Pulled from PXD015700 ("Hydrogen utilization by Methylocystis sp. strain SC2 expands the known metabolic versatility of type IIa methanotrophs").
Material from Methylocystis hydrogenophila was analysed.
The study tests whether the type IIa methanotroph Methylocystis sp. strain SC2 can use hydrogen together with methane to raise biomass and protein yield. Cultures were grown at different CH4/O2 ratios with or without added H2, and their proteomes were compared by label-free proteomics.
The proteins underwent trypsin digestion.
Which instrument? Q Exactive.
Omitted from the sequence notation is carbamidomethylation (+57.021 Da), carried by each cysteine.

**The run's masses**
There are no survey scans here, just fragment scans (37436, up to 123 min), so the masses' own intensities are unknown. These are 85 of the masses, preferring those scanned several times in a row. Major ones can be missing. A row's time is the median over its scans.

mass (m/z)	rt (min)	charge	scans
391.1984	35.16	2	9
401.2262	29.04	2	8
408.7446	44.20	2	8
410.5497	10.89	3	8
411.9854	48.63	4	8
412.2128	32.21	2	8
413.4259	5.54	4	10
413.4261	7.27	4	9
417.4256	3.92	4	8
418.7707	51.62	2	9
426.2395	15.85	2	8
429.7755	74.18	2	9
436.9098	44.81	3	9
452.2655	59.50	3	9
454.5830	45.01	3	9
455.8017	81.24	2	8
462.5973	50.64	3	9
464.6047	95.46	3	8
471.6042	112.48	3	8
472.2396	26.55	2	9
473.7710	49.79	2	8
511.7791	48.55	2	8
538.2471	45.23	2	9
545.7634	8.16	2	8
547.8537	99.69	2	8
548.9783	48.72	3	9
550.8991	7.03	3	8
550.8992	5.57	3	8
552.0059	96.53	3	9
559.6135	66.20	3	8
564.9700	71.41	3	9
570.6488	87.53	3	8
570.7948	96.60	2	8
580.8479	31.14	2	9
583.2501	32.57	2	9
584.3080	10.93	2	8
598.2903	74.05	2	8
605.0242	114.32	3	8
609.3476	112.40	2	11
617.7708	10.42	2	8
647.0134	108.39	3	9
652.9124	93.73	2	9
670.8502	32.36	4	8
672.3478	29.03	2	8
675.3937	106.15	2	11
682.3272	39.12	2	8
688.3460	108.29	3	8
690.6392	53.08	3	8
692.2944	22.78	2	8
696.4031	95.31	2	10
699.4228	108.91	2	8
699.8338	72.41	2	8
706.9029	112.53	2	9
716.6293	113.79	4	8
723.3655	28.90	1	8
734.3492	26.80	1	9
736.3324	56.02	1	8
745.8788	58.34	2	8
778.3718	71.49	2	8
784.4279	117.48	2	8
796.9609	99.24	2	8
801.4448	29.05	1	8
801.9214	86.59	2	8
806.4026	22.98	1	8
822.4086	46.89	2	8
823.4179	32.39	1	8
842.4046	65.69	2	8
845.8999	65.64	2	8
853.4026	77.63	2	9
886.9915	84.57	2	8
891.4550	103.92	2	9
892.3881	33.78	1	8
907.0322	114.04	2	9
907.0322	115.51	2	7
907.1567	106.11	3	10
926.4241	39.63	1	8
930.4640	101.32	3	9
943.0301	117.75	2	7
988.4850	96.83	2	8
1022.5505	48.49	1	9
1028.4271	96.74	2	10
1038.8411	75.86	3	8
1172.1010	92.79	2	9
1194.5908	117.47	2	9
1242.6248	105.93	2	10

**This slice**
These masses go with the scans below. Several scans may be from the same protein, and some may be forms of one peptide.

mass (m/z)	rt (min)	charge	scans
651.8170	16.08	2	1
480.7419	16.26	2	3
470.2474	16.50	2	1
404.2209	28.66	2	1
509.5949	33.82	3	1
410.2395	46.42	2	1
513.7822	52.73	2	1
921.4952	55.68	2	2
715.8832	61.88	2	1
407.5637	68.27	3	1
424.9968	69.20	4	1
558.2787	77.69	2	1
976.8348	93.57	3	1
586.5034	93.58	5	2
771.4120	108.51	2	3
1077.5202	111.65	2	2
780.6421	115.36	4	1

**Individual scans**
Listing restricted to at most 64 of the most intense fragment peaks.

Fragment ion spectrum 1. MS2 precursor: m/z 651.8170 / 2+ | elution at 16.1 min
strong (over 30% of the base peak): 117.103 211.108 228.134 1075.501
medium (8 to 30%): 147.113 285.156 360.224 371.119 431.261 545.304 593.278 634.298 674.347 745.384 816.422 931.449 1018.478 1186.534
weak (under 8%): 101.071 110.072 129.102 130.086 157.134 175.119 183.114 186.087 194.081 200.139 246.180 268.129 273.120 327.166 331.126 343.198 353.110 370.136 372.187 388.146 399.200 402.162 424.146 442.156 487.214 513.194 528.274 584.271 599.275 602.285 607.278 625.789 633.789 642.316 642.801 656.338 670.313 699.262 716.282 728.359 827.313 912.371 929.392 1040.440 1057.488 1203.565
First choice: VQGSDAAENANVK (confidence 99%)
Protein: UDP-N-acetylmuramate--L-alanine ligase (murC, A0ABX6EK46, Methylocystis rosea)
Peak assignments:
y1 147.113
y2 246.180
y3 360.224
y4 431.261
y5 545.304
y6 674.347
y7 745.384
y8 816.422
y9 931.449
y10 1018.478
y11 1075.501
y12 1203.565
y12^2 602.285
b2 228.134
b3 285.156
b4 372.187
b5 487.214
y1-18 129.102
y1-17 130.086
y3-17 343.198
y5-17 528.274
y6-18 656.338
y7-17 728.359
y11-18 1057.488
y12-17 1186.534
y12-18^2 593.278
b2-17 211.108
b3-17 268.129
a2 200.139
internal QG 186.087
internal QGS 273.120
internal GSDA 331.126
internal QGSD 388.146
internal NANV 399.200
imm Q 101.071

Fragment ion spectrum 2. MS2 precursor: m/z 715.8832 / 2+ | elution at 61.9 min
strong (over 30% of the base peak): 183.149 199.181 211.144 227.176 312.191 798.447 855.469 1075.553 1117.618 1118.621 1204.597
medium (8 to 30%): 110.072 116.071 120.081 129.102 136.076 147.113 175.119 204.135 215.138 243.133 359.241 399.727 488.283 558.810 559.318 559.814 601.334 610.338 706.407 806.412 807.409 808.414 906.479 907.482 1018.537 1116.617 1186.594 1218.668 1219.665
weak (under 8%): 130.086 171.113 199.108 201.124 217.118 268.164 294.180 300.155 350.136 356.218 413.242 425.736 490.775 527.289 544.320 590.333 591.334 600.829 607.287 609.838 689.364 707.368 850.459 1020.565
First choice: IIEGYGPNVEAIR (confidence 99%)
Protein: Single-stranded-DNA-specific exonuclease RecJ (recJ, A0ABX6ECC9, Methylocystis rosea)
Peak assignments:
y1 175.119
y3 359.241
y4 488.283
y7 798.447
y7^2 399.727
y8 855.469
y9 1018.537
y10 1075.553
y11 1204.597
b2 227.176
b3 356.218
b4 413.242
y11-18 1186.594
a2 199.181
parent-17^2 707.368
internal IE-28 215.138
internal IE 243.133
internal IEG 300.155
internal EGY 350.136
imm Y 136.076

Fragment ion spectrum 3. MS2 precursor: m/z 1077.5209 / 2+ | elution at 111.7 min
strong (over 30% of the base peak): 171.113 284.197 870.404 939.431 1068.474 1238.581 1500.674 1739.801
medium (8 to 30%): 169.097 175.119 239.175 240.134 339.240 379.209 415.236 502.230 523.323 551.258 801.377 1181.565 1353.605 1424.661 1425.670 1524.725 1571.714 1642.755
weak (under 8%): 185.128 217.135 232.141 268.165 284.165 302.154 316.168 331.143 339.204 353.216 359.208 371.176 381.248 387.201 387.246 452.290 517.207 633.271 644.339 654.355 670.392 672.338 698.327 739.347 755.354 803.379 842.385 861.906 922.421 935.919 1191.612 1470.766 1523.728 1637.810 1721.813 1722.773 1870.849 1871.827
First choice: none found

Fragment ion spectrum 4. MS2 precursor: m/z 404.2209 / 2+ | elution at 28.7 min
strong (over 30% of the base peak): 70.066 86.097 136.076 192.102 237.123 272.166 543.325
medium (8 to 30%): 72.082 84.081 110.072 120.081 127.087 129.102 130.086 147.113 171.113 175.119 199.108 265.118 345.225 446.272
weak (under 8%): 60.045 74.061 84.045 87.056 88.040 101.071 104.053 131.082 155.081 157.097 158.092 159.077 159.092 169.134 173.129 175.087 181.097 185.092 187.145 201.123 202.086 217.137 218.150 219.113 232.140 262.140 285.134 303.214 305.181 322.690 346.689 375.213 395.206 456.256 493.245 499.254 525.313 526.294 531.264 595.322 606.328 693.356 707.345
First choice: YTPTIGR (confidence 99%)
Protein: Adenylosuccinate lyase (EHO51_10075, A0A3G8M784, Methylocystis rosea)
Peak assignments:
y1 175.119
y2 232.140
y3 345.225
y4 446.272
y5 543.325
y5^2 272.166
y6^2 322.690
b2 265.118
y1-17 158.092
y5-18 525.313
y5-17 526.294
a2 237.123
internal IG 171.113
internal TP-18 181.097
internal TP 199.108
imm P 70.066
imm T 74.061
imm L/I 86.097
imm Y 136.076

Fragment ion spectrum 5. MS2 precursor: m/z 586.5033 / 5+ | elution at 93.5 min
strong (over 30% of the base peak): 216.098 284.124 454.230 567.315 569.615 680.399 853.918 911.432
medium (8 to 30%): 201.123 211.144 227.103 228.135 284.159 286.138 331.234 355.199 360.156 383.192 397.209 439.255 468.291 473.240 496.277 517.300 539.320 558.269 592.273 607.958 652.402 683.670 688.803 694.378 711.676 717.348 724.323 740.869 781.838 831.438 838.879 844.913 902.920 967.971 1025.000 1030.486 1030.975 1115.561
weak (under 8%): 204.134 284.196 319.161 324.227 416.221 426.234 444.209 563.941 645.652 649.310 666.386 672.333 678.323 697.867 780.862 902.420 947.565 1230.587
First choice: LPADVAIVTNIDPEHLDHFHTFDAIK (confidence 99%)
Protein: UDP-N-acetylmuramate--L-alanine ligase (murC, A0ABX6EK46, Methylocystis rosea)
Peak assignments:
y3 331.234
y6 694.378
y7 831.438
y7^2 416.221
y9 1115.561
y10 1230.587
y12^2 740.869
y14^2 853.918
y14^3 569.615
y15^2 911.432
y15^3 607.958
y16^2 967.971
y16^3 645.652
y17^2 1025.000
y17^3 683.670
y18^3 717.348
b2 211.144
b4 397.209
b5 496.277
b6 567.315
b7 680.399
y14-18^2 844.913
y15-18^2 902.420
y15-17^2 902.920
a6 539.320
a7 652.402
internal VT 201.123
internal TN 216.098
internal PE 227.103
internal NI 228.135
internal PAD 284.124
internal VAI 284.196
internal ADV 286.138
internal PADV 383.192
internal TNID 444.209
internal PADVA 454.230
internal PEHLD 592.273

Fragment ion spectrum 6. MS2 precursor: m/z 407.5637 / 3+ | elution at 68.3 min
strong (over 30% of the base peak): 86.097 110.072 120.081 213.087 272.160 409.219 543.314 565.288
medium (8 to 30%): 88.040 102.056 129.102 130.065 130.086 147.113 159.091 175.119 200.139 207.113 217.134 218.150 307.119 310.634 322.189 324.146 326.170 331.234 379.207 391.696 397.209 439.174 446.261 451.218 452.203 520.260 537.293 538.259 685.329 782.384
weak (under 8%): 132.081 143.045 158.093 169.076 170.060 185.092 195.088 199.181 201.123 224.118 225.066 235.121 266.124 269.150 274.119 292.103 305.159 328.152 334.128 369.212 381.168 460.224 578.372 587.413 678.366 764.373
First choice: WHGALLPDLAK (confidence 99%)
Protein: NAD kinase (nadK, A0A3G8M4N8, Methylocystis rosea)
Peak assignments:
y1 147.113
y2 218.150
y3 331.234
y4 446.261
y5 543.314
y5^2 272.160
b2 324.146
b3 381.168
b4 452.203
b5 565.288
b6 678.366
y1-18 129.102
y1-17 130.086
y2-18 200.139
y2-17 201.123
b7-18^2 379.207
a5 537.293
internal PD-28 185.092
internal HG 195.088
internal PD 213.087
internal HGA 266.124
internal LPD 326.170
internal PDLA 397.209
imm L/I 86.097
imm D 88.040
imm H 110.072
imm W 159.091

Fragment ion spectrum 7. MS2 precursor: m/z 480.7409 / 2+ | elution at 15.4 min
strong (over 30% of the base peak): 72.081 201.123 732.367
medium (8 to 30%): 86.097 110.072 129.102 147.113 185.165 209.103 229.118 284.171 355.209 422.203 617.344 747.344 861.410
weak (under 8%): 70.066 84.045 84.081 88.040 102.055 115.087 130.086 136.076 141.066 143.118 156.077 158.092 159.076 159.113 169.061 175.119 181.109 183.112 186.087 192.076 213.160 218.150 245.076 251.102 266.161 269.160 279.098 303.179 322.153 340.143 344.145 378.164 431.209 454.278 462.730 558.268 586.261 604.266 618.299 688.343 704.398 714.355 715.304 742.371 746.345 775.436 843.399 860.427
First choice: VEDYVAHK (confidence 99%)
Protein: Adenylosuccinate lyase (EHO51_10075, A0A3G8M784, Methylocystis rosea)
Peak assignments:
y1 147.113
y2 284.171
y3 355.209
y4 454.278
y5 617.344
y6 732.367
y7 861.410
y7^2 431.209
b2 229.118
b3 344.145
y1-18 129.102
y1-17 130.086
y2-18 266.161
y6-18 714.355
y7-18 843.399
y7-18^2 422.203
a2 201.123
internal AH-28 181.109
internal AH 209.103
internal ED 245.076
internal DY-28 251.102
internal DY 279.098
internal DYV 378.164
imm V 72.081
imm E-18 84.045
imm K-17 84.081
imm D 88.040
imm E 102.055
imm H 110.072
imm Y 136.076

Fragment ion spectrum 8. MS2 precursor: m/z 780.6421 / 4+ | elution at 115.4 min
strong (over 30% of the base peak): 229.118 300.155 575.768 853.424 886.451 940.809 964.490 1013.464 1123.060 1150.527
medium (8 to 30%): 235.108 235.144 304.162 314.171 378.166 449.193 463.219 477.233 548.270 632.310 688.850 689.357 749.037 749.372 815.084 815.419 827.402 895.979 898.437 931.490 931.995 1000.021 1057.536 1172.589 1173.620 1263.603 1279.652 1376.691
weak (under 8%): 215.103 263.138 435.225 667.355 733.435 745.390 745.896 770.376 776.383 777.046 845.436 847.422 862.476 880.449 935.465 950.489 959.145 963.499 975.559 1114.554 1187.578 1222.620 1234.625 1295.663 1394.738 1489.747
First choice: DLAYVDVVMDHATSLILLHDAGHSLEER (confidence 99%)
Protein: NAD kinase (nadK, A0A3G8M4N8, Methylocystis rosea)
Peak assignments:
y2 304.162
y6 770.376
y7 827.402
y8 898.437
y9 1013.464
y10 1150.527
y10^2 575.768
y11 1263.603
y11^2 632.310
y12 1376.691
y12^2 688.850
y13^2 745.390
y15^2 845.436
y16^2 895.979
y17^2 931.490
y18^2 1000.021
y19^2 1057.536
y20^2 1123.060
y20^3 749.037
y21^2 1172.589
y22^3 815.084
y23^2 1279.652
y23^3 853.424
y24^3 886.451
y25^3 940.809
y26^3 964.490
b2 229.118
b3 300.155
b4 463.219
b7 776.383
y20-17^2 1114.554
a4 435.225
internal VD 215.103
internal AY 235.108
internal YV-28 235.144
internal YV 263.138
internal VDV 314.171
internal YVD 378.166
internal YVDV 477.233
y12^2 13C 689.357
y13^2 13C 745.896
y20^3 13C 749.372
y22^3 13C 815.419
y17^2 13C 931.995

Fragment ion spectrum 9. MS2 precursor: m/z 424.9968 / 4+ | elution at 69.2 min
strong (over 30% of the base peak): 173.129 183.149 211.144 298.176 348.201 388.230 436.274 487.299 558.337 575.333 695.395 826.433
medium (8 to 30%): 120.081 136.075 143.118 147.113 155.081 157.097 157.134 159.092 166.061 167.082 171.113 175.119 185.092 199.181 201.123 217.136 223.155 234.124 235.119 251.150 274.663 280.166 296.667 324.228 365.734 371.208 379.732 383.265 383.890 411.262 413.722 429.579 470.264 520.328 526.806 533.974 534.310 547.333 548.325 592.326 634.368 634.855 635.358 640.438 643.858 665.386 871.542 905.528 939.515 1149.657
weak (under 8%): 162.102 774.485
First choice: PSIIHPLLMHAVNVR (confidence 99%)
Protein: NAD kinase (nadK, A0A3G8M4N8, Methylocystis rosea)
Peak assignments:
y1 175.119
y3 388.230
y4 487.299
y5 558.337
y6 695.395
y6^2 348.201
y7 826.433
y7^2 413.722
y8 939.515
y8^2 470.264
y9^2 526.806
y10 1149.657
y10^2 575.333
y10^3 383.890
y11^2 643.858
y11^3 429.579
y14^3 533.974
b2 185.092
b3 298.176
b4 411.262
b5 548.325
b5^2 274.663
b7^2 379.732
b8 871.542
b8^2 436.274
y3-17 371.208
b2-18 167.082
b3-18 280.166
a2 157.097
a4 383.265
a5 520.328
internal AV-28 143.118
internal AV 171.113
internal SI-28 173.129
internal PL-28 183.149
internal SI 201.123
internal PL 211.144
internal IH-28 223.155
internal HP 235.119
internal IH 251.150
internal PLL 324.228
internal PLLMH 592.326
y14^3 13C 534.310

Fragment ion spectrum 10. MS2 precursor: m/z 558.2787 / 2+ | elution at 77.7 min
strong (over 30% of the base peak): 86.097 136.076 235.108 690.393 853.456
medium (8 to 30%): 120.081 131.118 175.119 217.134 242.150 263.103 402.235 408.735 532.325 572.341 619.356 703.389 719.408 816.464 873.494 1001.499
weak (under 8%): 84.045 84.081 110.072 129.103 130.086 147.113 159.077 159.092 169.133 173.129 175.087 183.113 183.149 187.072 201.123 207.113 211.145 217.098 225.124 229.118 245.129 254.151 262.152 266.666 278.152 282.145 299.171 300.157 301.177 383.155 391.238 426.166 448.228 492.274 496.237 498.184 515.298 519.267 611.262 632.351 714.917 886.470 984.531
First choice: DFYASPIFR (confidence 99%)
Protein: Uncharacterized protein (EHO51_19690, A0A3G8MCR3, Methylocystis rosea)
Peak assignments:
y1 175.119
y4 532.325
y4^2 266.666
y5 619.356
y6 690.393
y7 853.456
b2 263.103
b3 426.166
y4-17 515.298
y5-18^2 301.177
a2 235.108
internal AS 159.077
internal PI-28 183.149
internal PI 211.145
imm L/I 86.097
imm F 120.081
imm Y 136.076
Likely interfering peptide: LQGLALAWSR, 2+, precursor 557.82. Ions: b2 242.150, y2 262.152, b3 299.171, y3 448.228, y4 519.267, y5 632.351, y6 703.389, y8 873.494

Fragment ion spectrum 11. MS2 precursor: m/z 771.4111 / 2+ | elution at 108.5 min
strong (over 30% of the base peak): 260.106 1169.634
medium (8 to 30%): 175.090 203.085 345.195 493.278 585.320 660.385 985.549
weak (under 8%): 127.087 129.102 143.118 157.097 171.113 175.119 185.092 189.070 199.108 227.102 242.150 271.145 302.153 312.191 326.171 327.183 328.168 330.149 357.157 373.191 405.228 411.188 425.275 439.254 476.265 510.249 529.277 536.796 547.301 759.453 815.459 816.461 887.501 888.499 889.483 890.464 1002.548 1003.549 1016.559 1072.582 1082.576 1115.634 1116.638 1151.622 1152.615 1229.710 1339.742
First choice: AMGLPSPEVLAAMVR (confidence 99%)
Protein: UDP-N-acetylmuramate--L-alanine ligase (murC, A0ABX6EK46, Methylocystis rosea)
Peak assignments:
y1 175.119
y3 405.228
y4 476.265
y5 547.301
y6 660.385
y7 759.453
y8 888.499
y9 985.549
y9^2 493.278
y10 1072.582
y10^2 536.796
y11 1169.634
y11^2 585.320
y13 1339.742
b2 203.085
b3 260.106
b4 373.191
y11-18 1151.622
y11-17 1152.615
a2 175.090
a4 345.195
internal GL-28 143.118
internal PS-28 157.097
internal GL 171.113
internal PS 185.092
internal MG 189.070
internal PE 227.102
internal MGL 302.153
internal PEV 326.171
internal PSPE 411.188
internal PEVL 439.254
Likely interfering peptide: TPILILSGLAGIEDK, 2+, precursor 770.45. Ions: b2 199.108, b3 312.191, b4 425.275, y10 1002.548, y11 1115.634

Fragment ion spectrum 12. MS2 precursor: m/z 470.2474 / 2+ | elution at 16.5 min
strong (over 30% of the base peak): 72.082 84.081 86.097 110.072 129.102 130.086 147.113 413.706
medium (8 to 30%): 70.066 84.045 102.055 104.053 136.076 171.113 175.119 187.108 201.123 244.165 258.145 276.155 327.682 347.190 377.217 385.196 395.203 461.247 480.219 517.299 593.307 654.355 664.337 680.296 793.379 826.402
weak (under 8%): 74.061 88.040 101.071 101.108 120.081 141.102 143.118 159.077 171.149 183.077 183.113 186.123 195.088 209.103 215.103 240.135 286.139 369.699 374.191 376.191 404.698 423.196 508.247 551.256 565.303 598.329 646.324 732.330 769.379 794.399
First choice: LGDHGLAEK (confidence 99%)
Protein: Uncharacterized protein (EHO51_19690, A0A3G8MCR3, Methylocystis rosea)
Peak assignments:
y1 147.113
y2 276.155
y3 347.190
y5 517.299
y6 654.355
y6^2 327.682
y7 769.379
y7^2 385.196
y8 826.402
y8^2 413.706
b2 171.113
b3 286.139
b4 423.196
b5 480.219
b6 593.307
b7 664.337
b8 793.379
y1-18 129.102
y1-17 130.086
y7-18^2 376.191
y8-18^2 404.698
b7-18 646.324
a2 143.118
a3 258.145
a4 395.203
parent-18^2 461.247
internal HG 195.088
imm E-18 84.045
imm K-17 84.081
imm L/I 86.097
imm D 88.040
imm K 101.108
imm E 102.055
imm H 110.072

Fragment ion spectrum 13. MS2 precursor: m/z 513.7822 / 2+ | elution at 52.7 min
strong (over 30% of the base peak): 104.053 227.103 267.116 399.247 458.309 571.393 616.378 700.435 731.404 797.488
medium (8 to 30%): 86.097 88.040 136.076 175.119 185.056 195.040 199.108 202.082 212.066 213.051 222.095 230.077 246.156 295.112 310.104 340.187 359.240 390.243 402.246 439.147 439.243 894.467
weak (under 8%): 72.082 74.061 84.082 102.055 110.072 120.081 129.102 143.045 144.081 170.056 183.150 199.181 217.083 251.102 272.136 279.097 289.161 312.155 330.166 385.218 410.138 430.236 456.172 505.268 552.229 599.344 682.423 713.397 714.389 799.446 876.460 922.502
First choice: DNPELVLAR (confidence 99%)
Protein: UDP-N-acetylmuramate--L-alanine ligase (murC, A0ABX6EK46, Methylocystis rosea)
Peak assignments:
y1 175.119
y2 246.156
y3 359.240
y4 458.309
y5 571.393
y6 700.435
y7 797.488
y7^2 399.247
b2 230.077
b4 456.172
y6-18 682.423
y7-18^2 390.243
b2-18 212.066
b2-17 213.051
b3-17 310.104
b4-17 439.147
b5-17 552.229
a1 88.040
a2 202.082
parent-17^2 505.268
internal PE-28 199.108
internal PE 227.103
internal PEL 340.187
imm V 72.082
imm L/I 86.097
imm E 102.055
Likely interfering peptide: MYDTLLNR, 2+, precursor 513.26. Ions: y2 289.161, b2 295.112, y3 402.246, b3 410.138, y5 616.378, y6 731.404, y7 894.467

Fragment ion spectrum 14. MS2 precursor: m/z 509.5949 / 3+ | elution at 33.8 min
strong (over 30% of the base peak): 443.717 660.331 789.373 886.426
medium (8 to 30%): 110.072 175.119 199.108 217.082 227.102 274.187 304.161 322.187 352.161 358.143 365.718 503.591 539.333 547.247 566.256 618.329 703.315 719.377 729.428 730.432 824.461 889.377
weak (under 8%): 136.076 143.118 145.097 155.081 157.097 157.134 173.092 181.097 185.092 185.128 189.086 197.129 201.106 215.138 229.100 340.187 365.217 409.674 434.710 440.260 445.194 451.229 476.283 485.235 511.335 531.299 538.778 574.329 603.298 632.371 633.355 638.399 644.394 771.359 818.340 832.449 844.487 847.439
First choice: RPVSVVADHDEFR (confidence 99%)
Protein: NAD kinase (nadK, A0A3G8M4N8, Methylocystis rosea)
Peak assignments:
y1 175.119
y2 322.187
y3 451.229
y4 566.256
y5 703.315
y5^2 352.161
y6 818.340
y6^2 409.674
y7 889.377
y7^2 445.194
b4 440.260
b5 539.333
b6 638.399
b8 824.461
b10^2 538.778
b11^2 603.298
a5 511.335
parent-18^3 503.591
imm H 110.072

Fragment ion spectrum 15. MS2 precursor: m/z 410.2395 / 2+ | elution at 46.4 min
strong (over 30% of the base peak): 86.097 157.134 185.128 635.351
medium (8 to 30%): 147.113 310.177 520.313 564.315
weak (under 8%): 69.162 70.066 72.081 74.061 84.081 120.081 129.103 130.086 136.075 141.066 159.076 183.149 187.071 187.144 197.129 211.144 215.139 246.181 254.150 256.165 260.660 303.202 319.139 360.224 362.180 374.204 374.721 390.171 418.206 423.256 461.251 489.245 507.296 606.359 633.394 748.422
First choice: ALAGFGGVK (confidence 99%)
Protein: UDP-N-acetylmuramate--L-alanine ligase (murC, A0ABX6EK46, Methylocystis rosea)
Peak assignments:
y1 147.113
y2 246.181
y3 303.202
y4 360.224
y5 507.296
y5^2 254.150
y6 564.315
y7 635.351
y8^2 374.721
b2 185.128
b3 256.165
y1-18 129.103
y1-17 130.086
a2 157.134
internal GFGG 319.139
imm V 72.081
imm K-17 84.081
imm L/I 86.097
imm F 120.081

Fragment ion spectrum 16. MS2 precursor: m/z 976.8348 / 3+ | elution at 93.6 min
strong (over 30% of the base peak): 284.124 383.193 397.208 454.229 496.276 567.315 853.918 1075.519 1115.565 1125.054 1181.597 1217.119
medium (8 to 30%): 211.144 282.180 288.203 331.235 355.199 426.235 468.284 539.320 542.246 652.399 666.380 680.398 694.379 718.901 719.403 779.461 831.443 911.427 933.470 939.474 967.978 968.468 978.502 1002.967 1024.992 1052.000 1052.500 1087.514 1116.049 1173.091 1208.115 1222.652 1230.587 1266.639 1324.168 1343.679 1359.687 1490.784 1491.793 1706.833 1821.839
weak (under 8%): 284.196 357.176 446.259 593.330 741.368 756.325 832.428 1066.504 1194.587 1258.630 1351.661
Same neutral mass as scan 5, in a different charge state and at about the same time. The peaks in common include scan 5's y6, y7, y9, y10, y14^2, y15^2, y16^2 and y17^2.
First choice: LPADVAIVTNIDPEHLDHFHTFDAIK (confidence 99%)
Protein: UDP-N-acetylmuramate--L-alanine ligase (murC, A0ABX6EK46, Methylocystis rosea)
Peak assignments:
y3 331.235
y4 446.259
y5 593.330
y6 694.379
y7 831.443
y8 978.502
y9 1115.565
y10 1230.587
y11 1343.679
y14 1706.833
y14^2 853.918
y15 1821.839
y15^2 911.427
y16^2 967.978
y17^2 1024.992
y18^2 1075.519
y19^2 1125.054
y20^2 1181.597
y21^2 1217.119
y22^2 1266.639
y23^2 1324.168
y24^2 1359.687
b2 211.144
b3 282.180
b4 397.208
b5 496.276
b6 567.315
b7 680.398
b8 779.461
b12 1222.652
y18-18^2 1066.504
y19-18^2 1116.049
y20-17^2 1173.091
y21-18^2 1208.115
a5 468.284
a6 539.320
a7 652.399
internal PAD 284.124
internal VAI 284.196
internal ADVA 357.176
internal PADV 383.193
internal PADVA 454.229

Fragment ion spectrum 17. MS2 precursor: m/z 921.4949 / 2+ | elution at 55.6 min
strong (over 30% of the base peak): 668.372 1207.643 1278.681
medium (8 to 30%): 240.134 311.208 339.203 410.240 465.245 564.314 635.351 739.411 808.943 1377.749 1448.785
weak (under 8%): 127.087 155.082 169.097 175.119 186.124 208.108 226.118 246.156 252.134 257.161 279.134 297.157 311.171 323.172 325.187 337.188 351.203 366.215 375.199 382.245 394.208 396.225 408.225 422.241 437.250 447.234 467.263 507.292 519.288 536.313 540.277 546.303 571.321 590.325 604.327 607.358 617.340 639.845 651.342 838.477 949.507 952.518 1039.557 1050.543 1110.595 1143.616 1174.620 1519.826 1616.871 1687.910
First choice: not identified

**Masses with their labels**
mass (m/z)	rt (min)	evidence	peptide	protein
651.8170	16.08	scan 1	VQGSDAAENANVK	murC
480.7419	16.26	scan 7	VEDYVAHK	Adenylosuccinate lyase (A0A3G8M784)
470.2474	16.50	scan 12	LGDHGLAEK	Uncharacterized protein (A0A3G8MCR3)
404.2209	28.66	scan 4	YTPTIGR	Adenylosuccinate lyase (A0A3G8M784)
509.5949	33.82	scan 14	RPVSVVADHDEFR	nadK
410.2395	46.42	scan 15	ALAGFGGVK	murC
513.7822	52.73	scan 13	DNPELVLAR	murC
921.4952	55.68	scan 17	no label	-
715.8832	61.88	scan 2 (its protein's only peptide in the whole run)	IIEGYGPNVEAIR	recJ (rests on one peptide)
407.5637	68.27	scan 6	WHGALLPDLAK	nadK
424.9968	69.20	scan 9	PSIIHPLLMHAVNVR	nadK
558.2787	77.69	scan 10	DFYASPIFR	Uncharacterized protein (A0A3G8MCR3)
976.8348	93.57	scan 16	LPADVAIVTNIDPEHLDHFHTFDAIK	murC
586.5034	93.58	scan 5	LPADVAIVTNIDPEHLDHFHTFDAIK	murC
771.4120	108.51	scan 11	AMGLPSPEVLAAMVR	murC
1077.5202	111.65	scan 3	no label	-
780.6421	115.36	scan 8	DLAYVDVVMDHATSLILLHDAGHSLEER	nadK

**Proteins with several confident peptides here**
- Scans 1, 5, 11, 13, 15 and 16: 5 peptides of UDP-N-acetylmuramate--L-alanine ligase (murC, A0ABX6EK46, Methylocystis rosea). These scans cover residues 34-46, 79-87, 173-198, 311-319 and 421-435 of its 468 residues.
- Scans 4 and 7: 2 peptides of Adenylosuccinate lyase (EHO51_10075, A0A3G8M784, Methylocystis rosea). These scans cover residues 136-142 and 197-204 of its 447 residues.
- Scans 6, 8, 9 and 14: 4 peptides of NAD kinase (nadK, A0A3G8M4N8, Methylocystis rosea). These scans cover residues 102-116, 198-208 and 219-259 of its 267 residues.
- Scans 10 and 12: 2 peptides of Uncharacterized protein (EHO51_19690, A0A3G8MCR3, Methylocystis rosea). These scans cover residues 30-47 of its 285 residues.